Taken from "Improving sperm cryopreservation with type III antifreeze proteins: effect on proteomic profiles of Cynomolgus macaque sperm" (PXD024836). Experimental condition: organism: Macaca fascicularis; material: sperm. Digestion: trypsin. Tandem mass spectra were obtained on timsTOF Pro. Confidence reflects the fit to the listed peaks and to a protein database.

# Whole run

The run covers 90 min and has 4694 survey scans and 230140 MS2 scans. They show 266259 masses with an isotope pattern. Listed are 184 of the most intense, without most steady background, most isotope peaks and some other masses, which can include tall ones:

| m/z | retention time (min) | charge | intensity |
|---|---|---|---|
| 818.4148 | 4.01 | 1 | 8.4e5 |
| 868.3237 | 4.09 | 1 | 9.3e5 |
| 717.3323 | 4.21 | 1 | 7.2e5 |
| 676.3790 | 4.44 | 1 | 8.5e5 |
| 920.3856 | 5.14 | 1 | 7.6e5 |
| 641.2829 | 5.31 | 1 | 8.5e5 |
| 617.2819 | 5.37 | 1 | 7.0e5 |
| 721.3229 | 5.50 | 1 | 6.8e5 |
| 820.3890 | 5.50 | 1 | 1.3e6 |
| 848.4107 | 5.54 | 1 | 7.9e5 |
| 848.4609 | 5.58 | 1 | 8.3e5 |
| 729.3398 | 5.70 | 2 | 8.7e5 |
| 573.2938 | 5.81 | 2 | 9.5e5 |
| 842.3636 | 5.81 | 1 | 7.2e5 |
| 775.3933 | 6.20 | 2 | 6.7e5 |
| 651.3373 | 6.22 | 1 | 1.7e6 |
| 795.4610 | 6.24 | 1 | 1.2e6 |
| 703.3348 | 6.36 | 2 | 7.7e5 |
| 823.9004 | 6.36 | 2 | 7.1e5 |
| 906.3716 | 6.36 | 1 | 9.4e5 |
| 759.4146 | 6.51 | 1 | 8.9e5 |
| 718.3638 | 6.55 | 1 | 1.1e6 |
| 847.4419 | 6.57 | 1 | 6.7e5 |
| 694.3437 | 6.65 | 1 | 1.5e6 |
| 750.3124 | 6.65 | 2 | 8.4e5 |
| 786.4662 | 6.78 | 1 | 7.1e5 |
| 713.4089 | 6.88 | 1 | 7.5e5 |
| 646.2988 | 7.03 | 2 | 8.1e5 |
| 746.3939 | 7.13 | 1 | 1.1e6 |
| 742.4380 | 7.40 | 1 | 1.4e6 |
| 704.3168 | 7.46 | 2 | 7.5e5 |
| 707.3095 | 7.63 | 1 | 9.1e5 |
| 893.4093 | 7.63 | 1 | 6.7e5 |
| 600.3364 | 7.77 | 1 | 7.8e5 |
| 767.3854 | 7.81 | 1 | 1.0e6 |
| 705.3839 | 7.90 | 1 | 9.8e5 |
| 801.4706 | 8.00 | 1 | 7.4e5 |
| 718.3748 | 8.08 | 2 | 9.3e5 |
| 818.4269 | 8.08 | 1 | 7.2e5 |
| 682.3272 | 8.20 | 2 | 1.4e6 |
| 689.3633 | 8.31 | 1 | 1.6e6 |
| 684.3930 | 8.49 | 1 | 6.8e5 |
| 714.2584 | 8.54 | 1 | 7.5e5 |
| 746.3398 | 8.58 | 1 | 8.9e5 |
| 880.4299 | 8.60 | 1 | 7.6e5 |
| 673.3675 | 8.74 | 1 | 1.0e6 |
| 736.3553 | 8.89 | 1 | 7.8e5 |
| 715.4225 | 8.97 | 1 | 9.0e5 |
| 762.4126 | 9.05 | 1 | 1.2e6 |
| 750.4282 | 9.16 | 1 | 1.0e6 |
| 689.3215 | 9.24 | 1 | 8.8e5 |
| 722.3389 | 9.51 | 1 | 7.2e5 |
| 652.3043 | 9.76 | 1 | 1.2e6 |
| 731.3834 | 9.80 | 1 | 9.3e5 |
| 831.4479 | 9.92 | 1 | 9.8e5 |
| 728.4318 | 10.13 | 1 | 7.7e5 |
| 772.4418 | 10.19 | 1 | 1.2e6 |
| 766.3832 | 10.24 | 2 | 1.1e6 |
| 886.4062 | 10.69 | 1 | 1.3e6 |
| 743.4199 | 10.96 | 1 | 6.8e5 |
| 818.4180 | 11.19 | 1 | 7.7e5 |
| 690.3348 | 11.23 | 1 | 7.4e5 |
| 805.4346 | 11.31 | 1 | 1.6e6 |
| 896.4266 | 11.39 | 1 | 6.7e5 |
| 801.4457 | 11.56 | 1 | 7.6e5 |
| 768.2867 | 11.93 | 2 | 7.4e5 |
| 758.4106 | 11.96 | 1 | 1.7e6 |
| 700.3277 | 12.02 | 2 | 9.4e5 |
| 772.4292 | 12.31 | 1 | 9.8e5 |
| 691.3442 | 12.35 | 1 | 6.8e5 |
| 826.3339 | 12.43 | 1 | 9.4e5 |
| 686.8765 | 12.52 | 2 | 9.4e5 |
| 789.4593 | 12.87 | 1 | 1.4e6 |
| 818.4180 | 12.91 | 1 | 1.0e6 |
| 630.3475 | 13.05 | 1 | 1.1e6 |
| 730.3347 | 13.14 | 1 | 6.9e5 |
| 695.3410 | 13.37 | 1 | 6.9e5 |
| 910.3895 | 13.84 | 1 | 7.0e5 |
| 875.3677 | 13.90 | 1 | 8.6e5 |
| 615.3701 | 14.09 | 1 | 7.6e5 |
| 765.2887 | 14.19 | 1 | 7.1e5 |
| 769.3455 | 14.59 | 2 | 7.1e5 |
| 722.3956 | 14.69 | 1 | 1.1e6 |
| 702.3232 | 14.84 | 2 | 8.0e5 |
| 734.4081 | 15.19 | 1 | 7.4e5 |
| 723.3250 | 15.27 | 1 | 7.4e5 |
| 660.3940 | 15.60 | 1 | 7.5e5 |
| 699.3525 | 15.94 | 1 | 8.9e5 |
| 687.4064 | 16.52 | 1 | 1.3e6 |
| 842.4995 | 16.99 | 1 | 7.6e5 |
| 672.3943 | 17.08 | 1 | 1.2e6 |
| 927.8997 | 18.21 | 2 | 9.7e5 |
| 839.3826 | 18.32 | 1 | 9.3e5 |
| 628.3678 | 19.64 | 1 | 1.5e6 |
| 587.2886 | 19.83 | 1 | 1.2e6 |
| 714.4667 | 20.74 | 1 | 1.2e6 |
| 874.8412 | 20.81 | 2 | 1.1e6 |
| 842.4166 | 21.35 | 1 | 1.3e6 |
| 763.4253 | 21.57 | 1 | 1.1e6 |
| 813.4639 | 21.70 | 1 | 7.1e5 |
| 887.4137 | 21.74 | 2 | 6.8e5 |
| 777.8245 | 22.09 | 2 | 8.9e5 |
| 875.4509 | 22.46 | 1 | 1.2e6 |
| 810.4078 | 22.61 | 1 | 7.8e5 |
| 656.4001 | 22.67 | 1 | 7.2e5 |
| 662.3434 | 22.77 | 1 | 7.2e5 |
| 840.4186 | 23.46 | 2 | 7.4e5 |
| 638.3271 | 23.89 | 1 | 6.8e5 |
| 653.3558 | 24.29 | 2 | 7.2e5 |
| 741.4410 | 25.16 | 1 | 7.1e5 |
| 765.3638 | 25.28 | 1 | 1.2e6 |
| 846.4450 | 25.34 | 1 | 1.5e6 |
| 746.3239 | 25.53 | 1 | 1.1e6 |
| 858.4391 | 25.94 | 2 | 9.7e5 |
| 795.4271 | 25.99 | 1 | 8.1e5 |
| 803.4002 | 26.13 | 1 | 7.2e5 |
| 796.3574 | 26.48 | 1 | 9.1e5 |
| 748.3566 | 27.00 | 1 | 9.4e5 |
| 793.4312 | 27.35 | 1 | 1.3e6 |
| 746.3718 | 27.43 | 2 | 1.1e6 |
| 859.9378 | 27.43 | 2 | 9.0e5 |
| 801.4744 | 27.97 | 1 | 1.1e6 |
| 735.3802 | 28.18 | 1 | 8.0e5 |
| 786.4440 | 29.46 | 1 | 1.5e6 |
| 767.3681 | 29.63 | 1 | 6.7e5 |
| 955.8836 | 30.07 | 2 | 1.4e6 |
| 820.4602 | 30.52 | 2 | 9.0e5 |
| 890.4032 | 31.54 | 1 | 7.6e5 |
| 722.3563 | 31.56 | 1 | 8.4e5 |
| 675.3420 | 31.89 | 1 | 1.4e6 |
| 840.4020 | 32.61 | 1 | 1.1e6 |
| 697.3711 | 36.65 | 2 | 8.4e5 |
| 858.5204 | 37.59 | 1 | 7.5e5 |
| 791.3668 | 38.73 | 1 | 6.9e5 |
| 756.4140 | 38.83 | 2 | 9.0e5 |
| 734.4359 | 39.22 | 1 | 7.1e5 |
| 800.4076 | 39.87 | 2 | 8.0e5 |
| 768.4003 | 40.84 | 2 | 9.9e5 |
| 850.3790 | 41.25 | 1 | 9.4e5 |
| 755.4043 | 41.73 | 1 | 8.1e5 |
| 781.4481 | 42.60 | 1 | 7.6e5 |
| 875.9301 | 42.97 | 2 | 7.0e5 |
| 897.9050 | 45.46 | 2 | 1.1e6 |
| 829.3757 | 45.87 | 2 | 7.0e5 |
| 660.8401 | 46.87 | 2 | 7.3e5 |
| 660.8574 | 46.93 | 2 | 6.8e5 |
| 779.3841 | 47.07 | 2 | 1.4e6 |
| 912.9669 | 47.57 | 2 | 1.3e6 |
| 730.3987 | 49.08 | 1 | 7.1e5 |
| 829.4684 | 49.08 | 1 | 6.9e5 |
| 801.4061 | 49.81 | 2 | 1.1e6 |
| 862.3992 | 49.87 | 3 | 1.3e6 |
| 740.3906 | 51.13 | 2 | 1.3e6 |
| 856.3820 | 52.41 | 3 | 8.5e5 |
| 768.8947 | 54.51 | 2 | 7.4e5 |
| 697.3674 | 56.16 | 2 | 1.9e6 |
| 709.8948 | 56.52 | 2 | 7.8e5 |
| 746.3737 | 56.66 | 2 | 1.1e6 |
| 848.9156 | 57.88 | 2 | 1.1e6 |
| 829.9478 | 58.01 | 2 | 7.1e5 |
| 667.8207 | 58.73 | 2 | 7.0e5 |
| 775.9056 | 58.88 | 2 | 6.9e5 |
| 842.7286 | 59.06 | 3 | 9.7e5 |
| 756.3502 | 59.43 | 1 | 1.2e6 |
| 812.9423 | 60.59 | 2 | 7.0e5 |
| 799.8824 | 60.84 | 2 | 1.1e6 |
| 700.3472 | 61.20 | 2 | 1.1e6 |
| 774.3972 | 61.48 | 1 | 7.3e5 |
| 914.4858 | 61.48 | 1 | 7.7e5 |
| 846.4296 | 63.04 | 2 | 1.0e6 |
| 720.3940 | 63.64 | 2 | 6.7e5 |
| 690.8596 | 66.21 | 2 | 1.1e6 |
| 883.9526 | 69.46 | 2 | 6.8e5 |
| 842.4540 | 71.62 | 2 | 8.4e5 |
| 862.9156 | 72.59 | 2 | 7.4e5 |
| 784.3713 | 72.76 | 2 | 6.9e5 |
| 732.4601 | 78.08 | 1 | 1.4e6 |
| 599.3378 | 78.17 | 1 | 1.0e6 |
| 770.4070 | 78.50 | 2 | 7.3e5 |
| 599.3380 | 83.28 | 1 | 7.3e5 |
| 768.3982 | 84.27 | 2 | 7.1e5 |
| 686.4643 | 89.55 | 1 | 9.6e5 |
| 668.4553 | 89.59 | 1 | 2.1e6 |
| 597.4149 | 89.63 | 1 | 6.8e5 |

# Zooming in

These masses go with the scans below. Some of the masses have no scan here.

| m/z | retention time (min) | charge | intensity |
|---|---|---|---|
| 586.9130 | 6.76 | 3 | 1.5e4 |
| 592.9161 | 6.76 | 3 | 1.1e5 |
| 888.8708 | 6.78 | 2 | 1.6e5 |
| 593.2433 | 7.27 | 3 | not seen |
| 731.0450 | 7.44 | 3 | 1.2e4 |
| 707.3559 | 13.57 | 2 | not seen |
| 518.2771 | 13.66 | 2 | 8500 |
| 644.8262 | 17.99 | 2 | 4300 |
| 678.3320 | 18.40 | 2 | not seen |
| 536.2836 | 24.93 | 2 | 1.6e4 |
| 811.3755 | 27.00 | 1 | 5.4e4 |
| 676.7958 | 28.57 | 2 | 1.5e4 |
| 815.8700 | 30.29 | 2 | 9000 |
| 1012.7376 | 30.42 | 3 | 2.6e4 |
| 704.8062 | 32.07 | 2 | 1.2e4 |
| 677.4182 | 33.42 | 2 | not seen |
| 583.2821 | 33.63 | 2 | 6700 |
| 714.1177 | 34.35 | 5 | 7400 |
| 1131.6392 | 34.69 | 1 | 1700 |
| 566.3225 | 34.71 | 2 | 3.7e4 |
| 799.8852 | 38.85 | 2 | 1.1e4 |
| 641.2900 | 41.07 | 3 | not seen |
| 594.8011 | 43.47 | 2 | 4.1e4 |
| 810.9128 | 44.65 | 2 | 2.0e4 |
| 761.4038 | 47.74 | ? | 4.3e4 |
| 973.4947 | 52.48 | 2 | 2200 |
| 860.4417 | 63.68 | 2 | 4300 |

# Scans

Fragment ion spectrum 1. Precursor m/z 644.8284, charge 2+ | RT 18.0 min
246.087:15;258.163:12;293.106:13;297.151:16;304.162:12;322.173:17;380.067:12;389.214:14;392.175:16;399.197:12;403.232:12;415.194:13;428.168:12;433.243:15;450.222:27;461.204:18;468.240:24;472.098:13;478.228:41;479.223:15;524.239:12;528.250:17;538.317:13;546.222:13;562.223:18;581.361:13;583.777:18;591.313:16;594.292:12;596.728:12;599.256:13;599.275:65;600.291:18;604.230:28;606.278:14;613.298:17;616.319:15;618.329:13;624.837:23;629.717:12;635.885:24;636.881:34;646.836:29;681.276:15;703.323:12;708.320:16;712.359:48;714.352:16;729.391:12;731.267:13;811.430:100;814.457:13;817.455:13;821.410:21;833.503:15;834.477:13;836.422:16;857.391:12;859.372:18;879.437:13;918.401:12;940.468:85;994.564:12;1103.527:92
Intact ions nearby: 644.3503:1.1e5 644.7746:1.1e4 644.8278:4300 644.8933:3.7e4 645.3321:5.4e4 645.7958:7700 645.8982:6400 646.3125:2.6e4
Peptide matches: {"GKYEVIMGTYK": 0.99}
Fragment assignments: 392.18 internal YEV, 450.22 y4-H2O, 461.20 b4-NH3, 468.24 y4, 478.23 b4, 599.28 y5, 616.32 y10++, 712.36 y6, 811.43 y7, 821.41 b7, 940.47 y8, 1103.53 y9

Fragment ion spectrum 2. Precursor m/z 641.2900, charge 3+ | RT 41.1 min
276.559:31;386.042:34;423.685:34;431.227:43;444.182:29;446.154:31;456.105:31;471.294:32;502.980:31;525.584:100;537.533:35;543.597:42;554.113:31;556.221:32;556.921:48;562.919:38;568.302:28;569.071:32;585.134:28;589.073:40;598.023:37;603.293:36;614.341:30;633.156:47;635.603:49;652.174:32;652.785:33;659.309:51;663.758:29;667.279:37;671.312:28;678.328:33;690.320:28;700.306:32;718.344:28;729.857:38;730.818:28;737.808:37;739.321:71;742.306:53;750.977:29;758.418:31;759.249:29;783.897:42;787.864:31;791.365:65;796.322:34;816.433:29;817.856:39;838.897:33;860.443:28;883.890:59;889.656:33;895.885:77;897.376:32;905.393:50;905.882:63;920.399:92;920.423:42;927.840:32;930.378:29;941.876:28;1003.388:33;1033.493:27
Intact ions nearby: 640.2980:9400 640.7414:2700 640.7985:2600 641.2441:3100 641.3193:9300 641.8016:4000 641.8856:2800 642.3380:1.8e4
Peptide matches: {"LC[Carbamidomethyl]K[Carbamyl]C[Carbamidomethyl]HFIEDDC[Carbamidomethyl]LLR": 0.60, "[Carbamyl]-LC[Carbamidomethyl]KC[Carbamidomethyl]HFIEDDC[Carbamidomethyl]LLR": 0.30}
The peaks do not settle the modification site.
Fragment assignments (first sequence): 635.60 parent-NH3+++, 659.31 y10++, 730.82 y11-NH3++, 739.32 y11++, 742.31 b5, 791.37 y6, 895.89 y13-H2O++, 920.42 y7, 1033.49 y8

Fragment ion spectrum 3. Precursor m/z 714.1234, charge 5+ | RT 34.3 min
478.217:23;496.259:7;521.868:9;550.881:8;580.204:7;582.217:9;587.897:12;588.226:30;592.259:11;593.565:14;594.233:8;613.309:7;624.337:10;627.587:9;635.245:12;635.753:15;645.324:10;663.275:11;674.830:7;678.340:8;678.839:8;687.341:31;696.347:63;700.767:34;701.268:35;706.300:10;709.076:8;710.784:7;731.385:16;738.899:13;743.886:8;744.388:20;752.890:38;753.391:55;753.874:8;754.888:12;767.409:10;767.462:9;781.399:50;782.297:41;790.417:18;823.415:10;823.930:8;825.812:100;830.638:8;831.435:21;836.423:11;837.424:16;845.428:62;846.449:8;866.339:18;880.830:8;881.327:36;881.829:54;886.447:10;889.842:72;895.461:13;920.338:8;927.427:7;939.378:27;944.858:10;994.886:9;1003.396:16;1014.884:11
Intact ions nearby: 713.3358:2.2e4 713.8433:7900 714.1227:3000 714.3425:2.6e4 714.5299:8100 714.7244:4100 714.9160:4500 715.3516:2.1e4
Peptide matches: {"ENAHDK[Carbamyl]IRPISSIGQVQSYMEHHC[Carbamidomethyl]NNSTDR": 0.30, "[Carbamyl]-ENAHDKIRPISSIGQVQSYMEHHC[Carbamidomethyl]NNSTDR": 0.05}
The peaks do not settle the modification site.
Fragment assignments (first sequence): 478.22 y4, 521.87 y12+++, 550.88 y13+++, 592.26 y5, 593.57 y14+++, 635.25 y10++, 687.34 b12-H2O++, 696.35 b12++, 700.77 y11++, 701.27 y11++ M+1, 706.30 y6, 743.89 b13-H2O++, 752.89 b13++, 753.39 b13++ M+1, 781.40 b14++, 782.30 y12++, 825.81 y13++, 836.42 b15-H2O++, 845.43 b15++, 866.34 y7, 880.83 y14-H2O++, 881.33 y14-NH3++, 881.83 y14-NH3++ M+1, 886.45 b16-NH3++, 889.84 y14++, 939.38 y15++, 994.89 y16-NH3++, 1003.40 y8

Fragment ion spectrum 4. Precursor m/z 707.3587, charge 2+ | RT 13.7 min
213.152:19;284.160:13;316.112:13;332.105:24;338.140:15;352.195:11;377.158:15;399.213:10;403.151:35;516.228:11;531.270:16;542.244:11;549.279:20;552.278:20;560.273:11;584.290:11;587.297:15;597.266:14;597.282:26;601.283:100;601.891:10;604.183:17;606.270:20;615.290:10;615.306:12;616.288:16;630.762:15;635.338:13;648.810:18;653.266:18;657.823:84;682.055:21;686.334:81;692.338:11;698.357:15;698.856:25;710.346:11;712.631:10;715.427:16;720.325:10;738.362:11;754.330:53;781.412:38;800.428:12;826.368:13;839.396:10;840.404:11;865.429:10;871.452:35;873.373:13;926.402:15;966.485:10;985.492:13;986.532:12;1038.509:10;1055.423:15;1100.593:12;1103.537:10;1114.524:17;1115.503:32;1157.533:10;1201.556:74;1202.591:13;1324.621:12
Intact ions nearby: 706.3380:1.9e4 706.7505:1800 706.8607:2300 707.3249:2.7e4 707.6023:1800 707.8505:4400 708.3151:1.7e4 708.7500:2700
Peptide matches: {"VLSEDAIHTATEK": 0.99}
Fragment assignments: 316.11 internal EDA, 332.11 internal SED, 352.20 internal IHT, 531.27 y5-H2O, 549.28 y5, 587.30 a6, 597.28 b6-H2O, 601.28 y11++, 615.29 b6, 648.81 y12-H2O++, 657.82 y12++, 686.33 y6, 698.36 parent-H2O++, 698.86 parent-NH3++, 781.41 y7-H2O, 865.43 b8, 966.49 b9, 985.49 y9, 1114.52 y10, 1201.56 y11

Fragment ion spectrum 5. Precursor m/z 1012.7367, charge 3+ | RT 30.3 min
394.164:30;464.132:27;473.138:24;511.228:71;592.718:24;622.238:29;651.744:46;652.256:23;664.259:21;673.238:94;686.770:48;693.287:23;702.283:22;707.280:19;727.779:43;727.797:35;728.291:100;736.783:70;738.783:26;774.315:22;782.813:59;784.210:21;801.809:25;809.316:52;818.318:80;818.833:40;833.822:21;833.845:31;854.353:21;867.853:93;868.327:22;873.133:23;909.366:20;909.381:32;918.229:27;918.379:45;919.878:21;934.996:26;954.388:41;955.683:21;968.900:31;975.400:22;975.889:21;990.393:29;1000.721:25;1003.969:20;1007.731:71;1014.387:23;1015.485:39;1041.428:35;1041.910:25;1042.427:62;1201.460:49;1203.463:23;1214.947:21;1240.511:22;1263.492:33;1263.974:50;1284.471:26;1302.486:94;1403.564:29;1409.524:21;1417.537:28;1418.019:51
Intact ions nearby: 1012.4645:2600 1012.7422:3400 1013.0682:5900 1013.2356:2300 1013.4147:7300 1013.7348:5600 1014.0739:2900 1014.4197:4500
Peptide matches: {"FGNC[Carbamidomethyl]GHPTEDQQTYVTC[Carbamidomethyl]SDDNVFC[Carbamidomethyl]GK": 0.90}
Fragment assignments: 511.23 y4, 592.72 y10-NH3++, 622.24 b11++, 651.74 y11++, 673.24 b6, 727.80 b13-H2O++, 728.29 b13-NH3++, 736.78 b13++, 774.32 y13-NH3++, 782.81 y13++, 809.32 b14-H2O++, 818.32 b14++, 867.85 b15++, 909.38 b16-H2O++, 918.38 b16++, 954.39 y8, 1041.43 y9, 1041.91 b18++, 1201.46 y10, 1263.49 b22++, 1284.47 y11-H2O, 1302.49 y11

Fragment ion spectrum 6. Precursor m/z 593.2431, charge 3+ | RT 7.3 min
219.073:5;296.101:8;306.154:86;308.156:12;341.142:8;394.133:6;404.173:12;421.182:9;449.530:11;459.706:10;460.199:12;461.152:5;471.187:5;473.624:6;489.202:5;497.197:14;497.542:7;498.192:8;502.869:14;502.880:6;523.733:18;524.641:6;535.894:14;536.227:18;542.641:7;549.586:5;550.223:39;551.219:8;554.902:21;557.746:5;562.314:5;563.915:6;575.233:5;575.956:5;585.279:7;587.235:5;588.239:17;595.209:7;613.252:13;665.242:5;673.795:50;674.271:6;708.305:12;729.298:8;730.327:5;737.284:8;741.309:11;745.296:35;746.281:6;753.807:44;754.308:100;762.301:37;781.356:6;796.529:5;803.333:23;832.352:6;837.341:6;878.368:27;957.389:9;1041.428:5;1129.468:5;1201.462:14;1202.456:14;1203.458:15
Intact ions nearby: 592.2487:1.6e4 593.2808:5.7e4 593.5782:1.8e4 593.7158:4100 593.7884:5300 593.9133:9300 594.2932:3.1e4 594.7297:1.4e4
Peptide matches: {"DGVC[Carbamidomethyl]YHQRPDEN[Deamidated]MR": 0.99}
Fragment assignments: 306.15 y2, 421.18 y3, 459.71 y7++, 461.15 internal C[Carbamidomethyl]YH, 523.73 y8++, 535.89 y12+++, 536.23 y12+++ M+1, 550.22 y4, 554.90 y13+++, 585.28 internal YHQR, 587.24 parent-H2O+++, 595.21 b5, 665.24 y5, 673.80 y10++, 745.30 y11-NH3++, 753.81 y11++, 762.30 y6, 803.33 y12++

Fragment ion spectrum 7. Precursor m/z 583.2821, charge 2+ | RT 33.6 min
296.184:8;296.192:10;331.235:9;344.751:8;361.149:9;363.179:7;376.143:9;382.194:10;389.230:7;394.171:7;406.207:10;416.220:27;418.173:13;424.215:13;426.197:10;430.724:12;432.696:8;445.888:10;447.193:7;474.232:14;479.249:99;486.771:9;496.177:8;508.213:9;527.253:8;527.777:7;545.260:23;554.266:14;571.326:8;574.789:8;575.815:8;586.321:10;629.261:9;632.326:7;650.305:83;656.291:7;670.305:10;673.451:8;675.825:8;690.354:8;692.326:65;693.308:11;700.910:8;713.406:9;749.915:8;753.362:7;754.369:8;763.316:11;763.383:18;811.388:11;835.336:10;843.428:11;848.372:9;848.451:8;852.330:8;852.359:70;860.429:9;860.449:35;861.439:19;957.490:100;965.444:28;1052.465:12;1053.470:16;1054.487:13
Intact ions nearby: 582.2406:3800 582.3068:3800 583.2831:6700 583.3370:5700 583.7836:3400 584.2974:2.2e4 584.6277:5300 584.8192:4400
Peptide matches: {"LSLC[Carbamidomethyl]FEGSPR": 0.99}
Fragment assignments: 296.19 b3-H2O, 361.15 internal SLC[Carbamidomethyl], 416.22 y4, 418.17 y7-NH3++, 474.23 b4, 508.21 internal SLC[Carbamidomethyl]F, 527.25 y5-H2O, 545.26 y5, 692.33 y6, 835.34 y7-NH3, 852.36 y7, 965.44 y8, 1052.47 y9

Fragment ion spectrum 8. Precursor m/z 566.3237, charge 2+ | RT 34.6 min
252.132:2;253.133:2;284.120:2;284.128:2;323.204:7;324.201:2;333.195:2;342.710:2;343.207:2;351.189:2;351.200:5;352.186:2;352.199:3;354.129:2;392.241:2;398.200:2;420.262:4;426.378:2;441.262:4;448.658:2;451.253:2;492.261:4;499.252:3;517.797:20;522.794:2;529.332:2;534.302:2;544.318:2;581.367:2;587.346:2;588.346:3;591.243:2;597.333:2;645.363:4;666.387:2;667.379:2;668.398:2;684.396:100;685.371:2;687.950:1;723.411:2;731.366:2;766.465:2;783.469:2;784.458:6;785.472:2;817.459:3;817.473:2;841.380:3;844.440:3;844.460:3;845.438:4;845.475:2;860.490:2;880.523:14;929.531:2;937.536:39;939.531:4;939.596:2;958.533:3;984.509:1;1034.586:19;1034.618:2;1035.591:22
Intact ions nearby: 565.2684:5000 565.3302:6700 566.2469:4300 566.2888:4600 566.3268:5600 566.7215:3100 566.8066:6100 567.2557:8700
Peptide matches: {"PPGPVPEGLIR": 0.99}
Fragment assignments: 252.13 b3, 284.12 internal PEG, 342.71 y6++, 351.20 internal PGPV, 392.24 y7++, 517.80 y10++, 587.35 y5, 666.39 y6-H2O, 667.38 y6-NH3, 684.40 y6, 731.37 b8, 783.47 y7, 844.46 b9, 880.52 y8, 937.54 y9, 939.53 b10-H2O, 1034.59 y10, 1035.59 y10 M+1

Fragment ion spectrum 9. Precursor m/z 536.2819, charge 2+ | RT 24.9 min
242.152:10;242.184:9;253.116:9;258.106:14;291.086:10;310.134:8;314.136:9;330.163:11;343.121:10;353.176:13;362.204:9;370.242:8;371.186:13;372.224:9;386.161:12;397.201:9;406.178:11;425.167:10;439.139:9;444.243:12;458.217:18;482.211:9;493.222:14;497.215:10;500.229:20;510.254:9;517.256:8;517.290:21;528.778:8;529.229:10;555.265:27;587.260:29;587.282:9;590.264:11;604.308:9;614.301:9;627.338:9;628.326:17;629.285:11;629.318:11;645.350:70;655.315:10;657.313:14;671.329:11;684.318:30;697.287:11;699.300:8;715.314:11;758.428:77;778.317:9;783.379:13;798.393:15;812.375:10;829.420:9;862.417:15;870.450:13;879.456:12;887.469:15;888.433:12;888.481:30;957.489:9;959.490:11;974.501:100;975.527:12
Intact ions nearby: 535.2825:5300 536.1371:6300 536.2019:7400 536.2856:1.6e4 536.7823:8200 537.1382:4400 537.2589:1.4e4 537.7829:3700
Peptide matches: {"PSELQEQLK": 0.99}
Fragment assignments: 242.18 y2-H2O, 314.14 b3, 330.16 internal SEL, 353.18 internal ELQ-H2O, 370.24 y3-H2O, 371.19 internal ELQ, 386.16 internal QEQ, 444.24 y7++, 458.22 internal SELQ, 500.23 internal ELQE, 517.29 y4, 555.27 b5, 627.34 y5-H2O, 628.33 y5-NH3, 645.35 y5, 684.32 b6, 758.43 y6, 812.38 b7, 870.45 y7-NH3, 887.47 y7, 957.49 y8-NH3, 974.50 y8

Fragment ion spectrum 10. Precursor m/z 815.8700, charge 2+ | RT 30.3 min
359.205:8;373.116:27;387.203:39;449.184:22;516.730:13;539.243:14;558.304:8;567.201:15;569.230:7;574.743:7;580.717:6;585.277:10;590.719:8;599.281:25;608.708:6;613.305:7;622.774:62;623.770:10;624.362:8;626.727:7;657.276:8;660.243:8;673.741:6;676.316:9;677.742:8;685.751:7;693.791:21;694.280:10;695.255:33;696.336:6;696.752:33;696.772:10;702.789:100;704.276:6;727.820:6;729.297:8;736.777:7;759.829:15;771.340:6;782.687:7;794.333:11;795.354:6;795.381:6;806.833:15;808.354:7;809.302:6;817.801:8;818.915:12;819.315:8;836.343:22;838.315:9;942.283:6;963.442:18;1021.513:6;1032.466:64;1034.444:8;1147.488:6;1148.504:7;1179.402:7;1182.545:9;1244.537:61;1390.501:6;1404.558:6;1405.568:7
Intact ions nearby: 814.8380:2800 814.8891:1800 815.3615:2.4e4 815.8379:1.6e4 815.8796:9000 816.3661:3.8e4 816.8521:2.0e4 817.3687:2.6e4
Peptide matches: {"LLC[Carbamidomethyl]PDPVC[Carbamidomethyl]QVC[Carbamidomethyl]NR": 0.99}
Fragment assignments: 359.21 a3, 373.12 internal C[Carbamidomethyl]PD, 387.20 b3, 449.18 y3, 516.73 y8++, 569.23 internal PDPVC[Carbamidomethyl], 599.28 b5, 622.77 y10++, 676.32 y5, 693.79 y11-H2O++, 694.28 y11-NH3++, 696.34 b6, 702.79 y11++, 819.32 y6-NH3, 836.34 y6, 1032.47 y8, 1147.49 y9, 1182.55 b10, 1244.54 y10, 1404.56 y11, 1405.57 y11 M+1

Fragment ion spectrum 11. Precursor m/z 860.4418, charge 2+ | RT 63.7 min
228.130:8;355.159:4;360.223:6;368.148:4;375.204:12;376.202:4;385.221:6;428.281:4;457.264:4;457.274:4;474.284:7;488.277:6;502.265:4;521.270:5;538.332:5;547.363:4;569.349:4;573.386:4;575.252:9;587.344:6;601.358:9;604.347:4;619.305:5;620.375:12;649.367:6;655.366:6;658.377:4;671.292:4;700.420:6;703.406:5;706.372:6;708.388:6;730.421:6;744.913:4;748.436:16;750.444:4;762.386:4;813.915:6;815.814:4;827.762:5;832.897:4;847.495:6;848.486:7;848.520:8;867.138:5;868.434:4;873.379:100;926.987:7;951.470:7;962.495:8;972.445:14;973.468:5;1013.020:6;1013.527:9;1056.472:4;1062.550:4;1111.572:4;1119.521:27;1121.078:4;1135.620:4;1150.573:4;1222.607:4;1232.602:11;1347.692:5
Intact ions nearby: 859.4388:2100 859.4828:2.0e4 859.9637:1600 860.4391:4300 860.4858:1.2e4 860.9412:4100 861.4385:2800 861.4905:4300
Peptide matches: {"VQFLLFVPSNPNC[Carbamidomethyl]GK": 0.99}
Fragment assignments: 228.13 b2, 360.22 internal LFV, 375.20 b3, 457.27 internal LFVP, 488.28 b4, 575.25 y5, 601.36 b5, 730.42 b6-H2O, 748.44 b6, 847.50 b7, 873.38 y8, 972.45 y9, 1119.52 y10, 1232.60 y11

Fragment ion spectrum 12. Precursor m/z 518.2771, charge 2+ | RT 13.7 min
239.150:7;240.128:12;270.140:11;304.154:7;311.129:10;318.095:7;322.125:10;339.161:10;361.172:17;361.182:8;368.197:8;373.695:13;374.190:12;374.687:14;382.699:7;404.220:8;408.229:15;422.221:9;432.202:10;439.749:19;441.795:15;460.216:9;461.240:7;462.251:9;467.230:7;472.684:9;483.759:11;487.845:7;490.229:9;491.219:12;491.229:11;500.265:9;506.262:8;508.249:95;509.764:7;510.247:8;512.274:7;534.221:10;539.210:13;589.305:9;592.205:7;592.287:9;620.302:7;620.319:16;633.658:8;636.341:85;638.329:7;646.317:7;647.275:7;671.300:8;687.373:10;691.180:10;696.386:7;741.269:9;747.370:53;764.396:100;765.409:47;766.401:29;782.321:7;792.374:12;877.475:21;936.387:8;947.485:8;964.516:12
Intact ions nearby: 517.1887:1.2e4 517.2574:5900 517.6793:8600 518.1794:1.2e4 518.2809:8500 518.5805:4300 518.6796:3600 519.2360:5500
Peptide matches: {"ASLQKFGER": 0.50, "ASIQKFGER": 0.50}
Mass alone cannot separate the I and L versions.
Fragment assignments (first sequence): 304.15 y2, 361.18 y3, 373.70 y6-H2O++, 374.19 y6-NH3++, 382.70 y6++, 422.22 b8-H2O++, 490.23 y4-H2O, 491.23 y4-NH3, 508.25 y4, 509.76 parent-NH3++, 636.34 y5, 747.37 y6-NH3, 764.40 y6, 877.48 y7, 947.49 y8-NH3, 964.52 y8

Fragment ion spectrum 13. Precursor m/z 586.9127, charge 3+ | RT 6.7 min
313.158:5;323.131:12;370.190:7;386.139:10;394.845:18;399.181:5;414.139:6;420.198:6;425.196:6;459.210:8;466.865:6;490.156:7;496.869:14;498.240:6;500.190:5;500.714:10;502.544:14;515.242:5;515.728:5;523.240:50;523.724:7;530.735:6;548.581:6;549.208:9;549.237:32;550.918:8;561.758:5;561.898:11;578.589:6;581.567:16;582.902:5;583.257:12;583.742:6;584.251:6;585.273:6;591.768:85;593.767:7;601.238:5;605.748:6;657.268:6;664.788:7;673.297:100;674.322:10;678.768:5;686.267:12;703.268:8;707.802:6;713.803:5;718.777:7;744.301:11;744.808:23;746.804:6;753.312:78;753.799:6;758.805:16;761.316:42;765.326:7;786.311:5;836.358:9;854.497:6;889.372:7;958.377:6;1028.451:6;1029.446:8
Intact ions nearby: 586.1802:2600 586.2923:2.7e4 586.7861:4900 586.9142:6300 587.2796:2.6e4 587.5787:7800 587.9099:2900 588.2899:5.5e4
Peptide matches: {"D[Dehydrated]GVC[Carbamidomethyl]YHQRPDENMR": 0.85}
Fragment assignments: 414.14 b4, 420.20 y3, 459.21 y7++, 490.16 internal DENM, 502.54 y11+++, 523.24 y8++, 549.24 y4, 583.26 y9-NH3++, 591.77 y9++, 605.75 b10++, 664.79 y10-NH3++, 673.30 y10++, 718.78 b12-NH3++, 753.31 y11++, 761.32 y6, 1028.45 y8-NH3, 1029.45 y8-NH3 M+1

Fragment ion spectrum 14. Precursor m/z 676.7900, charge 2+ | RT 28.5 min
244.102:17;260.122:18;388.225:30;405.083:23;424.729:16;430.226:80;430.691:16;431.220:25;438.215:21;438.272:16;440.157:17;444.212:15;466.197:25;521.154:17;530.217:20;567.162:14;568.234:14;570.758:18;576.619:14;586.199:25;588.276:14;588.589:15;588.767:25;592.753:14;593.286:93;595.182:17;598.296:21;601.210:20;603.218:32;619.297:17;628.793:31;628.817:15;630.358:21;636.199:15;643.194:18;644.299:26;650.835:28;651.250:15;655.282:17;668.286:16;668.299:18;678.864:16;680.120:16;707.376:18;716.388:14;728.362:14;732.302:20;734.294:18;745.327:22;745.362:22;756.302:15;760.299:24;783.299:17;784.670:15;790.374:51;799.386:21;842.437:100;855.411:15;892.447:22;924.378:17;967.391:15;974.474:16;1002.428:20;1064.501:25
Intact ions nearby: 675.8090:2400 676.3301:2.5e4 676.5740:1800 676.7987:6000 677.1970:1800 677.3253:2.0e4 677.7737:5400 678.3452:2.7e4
Peptide matches: {"C[Carbamidomethyl]QDGWIYPDAK": 0.90}
Fragment assignments: 430.23 y4, 438.22 y7-NH3++, 593.29 y5, 668.29 parent-NH3++, 732.30 a6, 760.30 b6, 892.45 y7, 1064.50 y9

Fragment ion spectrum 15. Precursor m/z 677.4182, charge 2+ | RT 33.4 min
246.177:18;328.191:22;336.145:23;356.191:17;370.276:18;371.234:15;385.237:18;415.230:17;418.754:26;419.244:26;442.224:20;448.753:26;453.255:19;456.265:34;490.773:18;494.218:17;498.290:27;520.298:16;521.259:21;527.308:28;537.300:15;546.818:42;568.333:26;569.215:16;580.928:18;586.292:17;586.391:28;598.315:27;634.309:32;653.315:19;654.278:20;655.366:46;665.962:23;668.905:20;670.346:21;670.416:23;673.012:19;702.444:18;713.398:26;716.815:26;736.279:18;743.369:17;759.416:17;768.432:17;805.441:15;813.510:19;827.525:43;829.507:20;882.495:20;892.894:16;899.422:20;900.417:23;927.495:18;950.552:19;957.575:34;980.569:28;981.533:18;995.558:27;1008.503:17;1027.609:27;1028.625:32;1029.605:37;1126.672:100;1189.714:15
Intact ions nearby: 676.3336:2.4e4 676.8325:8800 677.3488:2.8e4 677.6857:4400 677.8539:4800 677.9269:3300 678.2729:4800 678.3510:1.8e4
Peptide matches: {"KVVAEQLNLLVK": 0.99}
Fragment assignments: 246.18 y2, 328.19 b6++, 356.19 internal QLN, 442.22 internal AEQL, 498.29 b9++, 527.31 b5, 586.39 y5, 655.37 b6, 668.91 parent-NH3++, 827.53 y7, 882.50 b8, 995.56 b9, 1027.61 y9, 1126.67 y10, 1189.71 b11-H2O

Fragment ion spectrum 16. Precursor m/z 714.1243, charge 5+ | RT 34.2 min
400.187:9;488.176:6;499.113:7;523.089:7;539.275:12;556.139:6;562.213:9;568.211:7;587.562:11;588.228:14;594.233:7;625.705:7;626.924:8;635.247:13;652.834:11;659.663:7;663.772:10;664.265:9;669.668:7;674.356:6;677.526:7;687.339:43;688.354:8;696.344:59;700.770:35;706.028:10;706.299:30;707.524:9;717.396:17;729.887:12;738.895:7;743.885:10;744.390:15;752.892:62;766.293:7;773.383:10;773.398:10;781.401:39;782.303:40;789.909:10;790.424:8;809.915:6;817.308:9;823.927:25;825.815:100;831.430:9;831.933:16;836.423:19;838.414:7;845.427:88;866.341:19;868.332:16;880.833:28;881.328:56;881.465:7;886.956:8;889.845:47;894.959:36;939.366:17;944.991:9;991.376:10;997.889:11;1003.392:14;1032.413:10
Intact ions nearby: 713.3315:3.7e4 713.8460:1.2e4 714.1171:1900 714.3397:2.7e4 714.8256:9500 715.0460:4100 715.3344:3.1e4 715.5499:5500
Peptide matches: no reliable match

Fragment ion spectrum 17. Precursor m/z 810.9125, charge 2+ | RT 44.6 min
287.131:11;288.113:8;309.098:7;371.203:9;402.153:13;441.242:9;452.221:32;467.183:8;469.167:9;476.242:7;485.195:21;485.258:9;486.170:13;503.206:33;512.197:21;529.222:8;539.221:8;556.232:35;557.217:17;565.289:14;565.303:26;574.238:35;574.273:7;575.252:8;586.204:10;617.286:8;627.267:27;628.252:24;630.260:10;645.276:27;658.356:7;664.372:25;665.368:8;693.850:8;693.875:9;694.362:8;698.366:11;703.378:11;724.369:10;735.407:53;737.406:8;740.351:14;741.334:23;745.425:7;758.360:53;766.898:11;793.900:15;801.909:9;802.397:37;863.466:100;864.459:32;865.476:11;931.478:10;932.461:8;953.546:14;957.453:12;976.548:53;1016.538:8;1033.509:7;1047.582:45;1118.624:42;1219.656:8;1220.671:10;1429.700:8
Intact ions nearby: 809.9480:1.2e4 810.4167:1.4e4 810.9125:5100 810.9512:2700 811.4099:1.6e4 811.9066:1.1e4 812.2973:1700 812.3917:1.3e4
Peptide matches: {"TDANTAAIQAVLYNR": 0.99}
Fragment assignments: 287.13 internal ANT, 288.11 b3, 402.15 b4, 452.22 y3, 485.20 b5-H2O, 503.21 b5, 556.23 b6-H2O, 557.22 b6-NH3, 565.30 y4, 574.24 b6, 617.29 a7, 627.27 b7-H2O, 628.25 b7-NH3, 645.28 b7, 658.36 y12-H2O++, 664.37 y5, 693.88 y13-H2O++, 694.36 y13-NH3++, 735.41 y6, 740.35 b8-H2O, 741.33 b8-NH3, 758.36 b8, 801.91 parent-H2O++, 802.40 parent-NH3++, 863.47 y7, 957.45 b10, 976.55 y8, 1047.58 y9, 1118.62 y10, 1219.66 y11

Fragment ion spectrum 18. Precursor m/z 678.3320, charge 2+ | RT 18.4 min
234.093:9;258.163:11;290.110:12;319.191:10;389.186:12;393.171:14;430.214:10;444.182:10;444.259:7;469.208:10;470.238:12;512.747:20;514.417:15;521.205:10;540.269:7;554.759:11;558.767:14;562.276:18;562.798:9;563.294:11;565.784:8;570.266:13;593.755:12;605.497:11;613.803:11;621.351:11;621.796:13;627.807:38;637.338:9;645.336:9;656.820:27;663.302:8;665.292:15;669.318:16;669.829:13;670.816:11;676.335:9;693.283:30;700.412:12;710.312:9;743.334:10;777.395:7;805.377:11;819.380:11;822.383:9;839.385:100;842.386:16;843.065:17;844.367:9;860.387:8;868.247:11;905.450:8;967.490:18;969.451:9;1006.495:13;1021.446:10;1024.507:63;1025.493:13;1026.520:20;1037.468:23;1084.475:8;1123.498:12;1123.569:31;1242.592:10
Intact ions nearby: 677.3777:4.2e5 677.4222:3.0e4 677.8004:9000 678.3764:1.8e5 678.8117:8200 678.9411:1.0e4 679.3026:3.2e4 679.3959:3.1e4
Peptide matches: {"TMVGKPYMETAK": 0.99}
Fragment assignments: 319.19 y3, 389.19 b4, 512.75 y9++, 521.21 internal PYME, 627.81 y11++, 669.32 parent-H2O++, 669.83 parent-NH3++, 693.28 internal PYMETA, 777.40 b7, 822.38 y7-NH3, 839.39 y7, 967.49 y8, 1006.50 y9-H2O, 1024.51 y9, 1037.47 b9, 1123.57 y10

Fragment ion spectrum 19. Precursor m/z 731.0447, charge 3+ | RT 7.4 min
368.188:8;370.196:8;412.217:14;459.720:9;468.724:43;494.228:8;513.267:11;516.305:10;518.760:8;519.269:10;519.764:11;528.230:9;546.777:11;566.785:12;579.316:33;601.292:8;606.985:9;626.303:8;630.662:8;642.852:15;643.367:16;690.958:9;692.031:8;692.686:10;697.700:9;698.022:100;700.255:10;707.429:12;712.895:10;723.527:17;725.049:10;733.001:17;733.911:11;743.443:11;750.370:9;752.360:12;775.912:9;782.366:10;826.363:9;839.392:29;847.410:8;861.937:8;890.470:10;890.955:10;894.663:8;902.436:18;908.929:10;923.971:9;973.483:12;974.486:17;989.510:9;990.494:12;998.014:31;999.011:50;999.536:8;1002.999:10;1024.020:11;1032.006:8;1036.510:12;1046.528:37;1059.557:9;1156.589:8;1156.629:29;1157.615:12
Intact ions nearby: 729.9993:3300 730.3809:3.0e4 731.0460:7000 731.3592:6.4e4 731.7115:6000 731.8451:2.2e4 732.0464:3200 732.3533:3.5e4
Peptide matches: {"VPSQTQEHKPSTQNLQLQK": 0.99}
Fragment assignments: 412.22 b4, 513.27 b5, 516.31 y4, 566.79 b10++, 601.29 b11-H2O++, 725.05 parent-H2O+++, 743.44 y6, 752.36 b7-H2O, 775.91 y13++, 890.47 y15++, 902.44 b16++, 989.51 y17-NH3++, 998.01 y17++, 1046.53 y18++, 1156.63 y10

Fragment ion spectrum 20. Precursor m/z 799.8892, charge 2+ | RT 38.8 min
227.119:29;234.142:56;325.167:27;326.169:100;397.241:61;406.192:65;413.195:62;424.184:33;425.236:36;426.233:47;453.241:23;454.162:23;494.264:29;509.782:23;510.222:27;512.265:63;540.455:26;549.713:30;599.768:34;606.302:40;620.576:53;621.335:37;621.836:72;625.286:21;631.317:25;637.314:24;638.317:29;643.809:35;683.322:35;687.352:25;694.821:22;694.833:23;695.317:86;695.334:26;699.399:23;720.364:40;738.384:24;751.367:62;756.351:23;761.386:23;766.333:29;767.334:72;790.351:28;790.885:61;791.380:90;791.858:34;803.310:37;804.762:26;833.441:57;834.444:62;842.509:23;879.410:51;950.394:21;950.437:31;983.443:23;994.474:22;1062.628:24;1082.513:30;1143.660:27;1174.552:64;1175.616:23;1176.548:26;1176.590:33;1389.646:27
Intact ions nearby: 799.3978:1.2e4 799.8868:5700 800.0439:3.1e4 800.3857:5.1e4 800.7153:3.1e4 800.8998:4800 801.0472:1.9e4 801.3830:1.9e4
Peptide matches: {"PLDVSHAIC[Carbamidomethyl]SIGDSK": 0.99}
Fragment assignments: 234.14 y2, 326.17 b3, 397.24 a4, 406.19 y4, 425.24 b4, 494.26 b5-H2O, 512.27 b5, 606.30 y6, 631.32 b6-H2O, 637.31 y12++, 683.32 b13++, 694.83 y13++, 695.33 y13++ M+1, 720.36 b7, 751.37 y14++, 766.33 y7, 790.89 parent-H2O++, 791.38 parent-NH3++, 833.44 b8, 879.41 y8, 950.44 y9, 1174.55 y11

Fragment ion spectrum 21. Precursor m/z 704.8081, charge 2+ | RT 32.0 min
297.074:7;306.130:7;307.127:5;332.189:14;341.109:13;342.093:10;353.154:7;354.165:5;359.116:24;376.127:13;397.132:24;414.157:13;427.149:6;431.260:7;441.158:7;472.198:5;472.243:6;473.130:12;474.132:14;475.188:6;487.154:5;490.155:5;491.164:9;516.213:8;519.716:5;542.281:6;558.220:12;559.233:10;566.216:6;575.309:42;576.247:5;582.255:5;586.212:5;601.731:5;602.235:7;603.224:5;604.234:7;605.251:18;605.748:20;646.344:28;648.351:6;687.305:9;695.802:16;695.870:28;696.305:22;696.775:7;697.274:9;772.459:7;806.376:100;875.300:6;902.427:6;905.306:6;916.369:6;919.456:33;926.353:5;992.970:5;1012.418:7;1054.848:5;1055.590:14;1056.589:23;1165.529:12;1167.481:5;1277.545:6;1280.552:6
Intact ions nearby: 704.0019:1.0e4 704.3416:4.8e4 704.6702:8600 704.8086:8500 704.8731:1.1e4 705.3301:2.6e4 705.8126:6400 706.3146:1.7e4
Peptide matches: {"QDDMIC[Carbamidomethyl]AGSVQGK": 0.99}
Fragment assignments: 332.19 y3, 341.11 b3-H2O, 342.09 b3-NH3, 359.12 b3, 376.13 internal C[Carbamidomethyl]AGS, 431.26 y4, 473.13 b4-NH3, 490.16 b4, 575.31 y6, 586.21 b5-NH3, 646.34 y7, 695.80 parent-H2O++, 696.31 parent-H2O++ M+1, 806.38 y8, 902.43 y9-NH3, 919.46 y9, 1165.53 y11, 1280.55 y12

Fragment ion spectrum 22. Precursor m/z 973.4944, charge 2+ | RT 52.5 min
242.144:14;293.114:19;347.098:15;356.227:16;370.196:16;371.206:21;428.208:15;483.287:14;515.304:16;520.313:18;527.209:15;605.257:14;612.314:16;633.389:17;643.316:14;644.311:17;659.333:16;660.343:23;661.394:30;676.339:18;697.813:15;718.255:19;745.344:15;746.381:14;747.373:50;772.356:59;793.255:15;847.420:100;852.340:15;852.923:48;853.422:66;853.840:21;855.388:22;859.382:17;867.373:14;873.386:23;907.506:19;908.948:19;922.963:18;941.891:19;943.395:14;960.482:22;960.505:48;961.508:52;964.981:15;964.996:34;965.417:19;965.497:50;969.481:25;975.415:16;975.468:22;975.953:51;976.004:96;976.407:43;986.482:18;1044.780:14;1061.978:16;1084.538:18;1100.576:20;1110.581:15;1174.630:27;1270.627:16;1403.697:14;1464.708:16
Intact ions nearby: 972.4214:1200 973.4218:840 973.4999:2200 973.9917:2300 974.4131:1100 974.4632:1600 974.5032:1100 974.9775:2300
Peptide matches: {"IQQIC[Carbamidomethyl]ETILTSGENLAR": 0.85}
Fragment assignments: 242.14 b2, 428.21 internal ENLA, 483.29 b4, 643.32 b5, 659.33 y6, 772.36 b6, 847.42 y8, 852.92 y15++, 853.42 y15++ M+1, 855.39 b7-H2O, 960.51 y9, 961.51 y9 M+1, 964.98 parent-NH3++, 986.48 b8, 1174.63 y11, 1270.63 b11-NH3

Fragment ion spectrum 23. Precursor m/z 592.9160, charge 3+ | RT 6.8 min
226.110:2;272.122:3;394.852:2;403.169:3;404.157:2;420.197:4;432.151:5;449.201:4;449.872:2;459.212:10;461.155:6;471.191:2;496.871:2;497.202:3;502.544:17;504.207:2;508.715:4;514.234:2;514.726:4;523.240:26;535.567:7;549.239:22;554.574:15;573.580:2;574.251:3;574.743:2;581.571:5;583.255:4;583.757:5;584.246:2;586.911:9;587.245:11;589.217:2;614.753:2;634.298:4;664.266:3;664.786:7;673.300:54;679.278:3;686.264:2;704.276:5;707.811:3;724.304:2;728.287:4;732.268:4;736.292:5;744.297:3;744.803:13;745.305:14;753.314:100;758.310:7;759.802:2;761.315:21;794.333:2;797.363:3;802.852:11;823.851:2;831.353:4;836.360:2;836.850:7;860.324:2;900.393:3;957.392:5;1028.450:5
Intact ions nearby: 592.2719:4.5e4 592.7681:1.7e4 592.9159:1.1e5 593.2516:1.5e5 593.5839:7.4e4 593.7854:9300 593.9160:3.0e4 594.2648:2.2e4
Compared with scan 6, this peptide measures about 0.98 Da lighter. Shifted by that mass, divided by the ion's charge: that scan's y3 to 420.20, y4 to 549.24, y5 to 664.27, y6 to 761.32, y7++ to 459.21.
Peptide matches: {"DGVC[Carbamidomethyl]YHQRPDENMR": 0.99}
Fragment assignments: 272.12 b3, 403.17 y3-NH3, 404.16 a4, 420.20 y3, 432.15 b4, 459.21 y7++, 461.16 internal C[Carbamidomethyl]YH, 502.54 y11+++, 508.72 b8++, 514.23 y8-H2O++, 514.73 y8-NH3++, 523.24 y8++, 535.57 y12+++, 549.24 y4, 554.57 y13+++, 583.26 y9-NH3++, 583.76 y9-NH3++ M+1, 586.91 parent-H2O+++, 587.25 parent-NH3+++, 614.75 b10++, 664.27 y5, 664.79 y10-NH3++, 673.30 y10++, 679.28 b11++, 704.28 a6, 732.27 b6, 736.29 b12++, 744.30 y6-NH3, 744.80 y11-NH3++, 745.31 y11-NH3++ M+1, 753.31 y11++, 761.32 y6, 794.33 y12-NH3++, 802.85 y12++, 831.35 y13++, 860.32 b7, 900.39 y7-NH3, 1028.45 y8-NH3

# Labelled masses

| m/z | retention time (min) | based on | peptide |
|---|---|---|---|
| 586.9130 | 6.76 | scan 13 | D[Dehydrated]GVC[Carbamidomethyl]YHQRPDENMR |
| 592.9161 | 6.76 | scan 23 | DGVC[Carbamidomethyl]YHQRPDENMR |
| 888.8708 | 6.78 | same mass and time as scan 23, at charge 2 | DGVC[Carbamidomethyl]YHQRPDENMR |
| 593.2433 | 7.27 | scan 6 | DGVC[Carbamidomethyl]YHQRPDEN[Deamidated]MR |
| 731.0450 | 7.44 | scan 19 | VPSQTQEHKPSTQNLQLQK |
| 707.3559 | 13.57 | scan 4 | VLSEDAIHTATEK |
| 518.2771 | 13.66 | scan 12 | ASLQKFGER (I or L uncertain) |
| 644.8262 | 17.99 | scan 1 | GKYEVIMGTYK |
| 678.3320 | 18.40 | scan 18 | TMVGKPYMETAK |
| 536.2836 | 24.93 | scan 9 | PSELQEQLK |
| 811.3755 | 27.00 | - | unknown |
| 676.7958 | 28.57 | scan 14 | C[Carbamidomethyl]QDGWIYPDAK |
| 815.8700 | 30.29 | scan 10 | LLC[Carbamidomethyl]PDPVC[Carbamidomethyl]QVC[Carbamidomethyl]NR |
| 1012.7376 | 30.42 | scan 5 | FGNC[Carbamidomethyl]GHPTEDQQTYVTC[Carbamidomethyl]SDDNVFC[Carbamidomethyl]GK |
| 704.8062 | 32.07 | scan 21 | QDDMIC[Carbamidomethyl]AGSVQGK |
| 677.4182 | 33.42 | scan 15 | KVVAEQLNLLVK |
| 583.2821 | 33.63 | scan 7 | LSLC[Carbamidomethyl]FEGSPR |
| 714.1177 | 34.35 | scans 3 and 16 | ENAHDK[Carbamyl]IRPISSIGQVQSYMEHHC[Carbamidomethyl]NNSTDR (only a guess) |
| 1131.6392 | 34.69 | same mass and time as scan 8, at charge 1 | PPGPVPEGLIR |
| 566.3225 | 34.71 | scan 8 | PPGPVPEGLIR |
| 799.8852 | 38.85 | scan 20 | PLDVSHAIC[Carbamidomethyl]SIGDSK |
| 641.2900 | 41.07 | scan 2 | LC[Carbamidomethyl]K[Carbamyl]C[Carbamidomethyl]HFIEDDC[Carbamidomethyl]LLR (site uncertain) |
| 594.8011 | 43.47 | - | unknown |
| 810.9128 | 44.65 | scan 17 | TDANTAAIQAVLYNR |
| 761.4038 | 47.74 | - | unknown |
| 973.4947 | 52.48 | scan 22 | IQQIC[Carbamidomethyl]ETILTSGENLAR |
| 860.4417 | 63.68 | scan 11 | VQFLLFVPSNPNC[Carbamidomethyl]GK |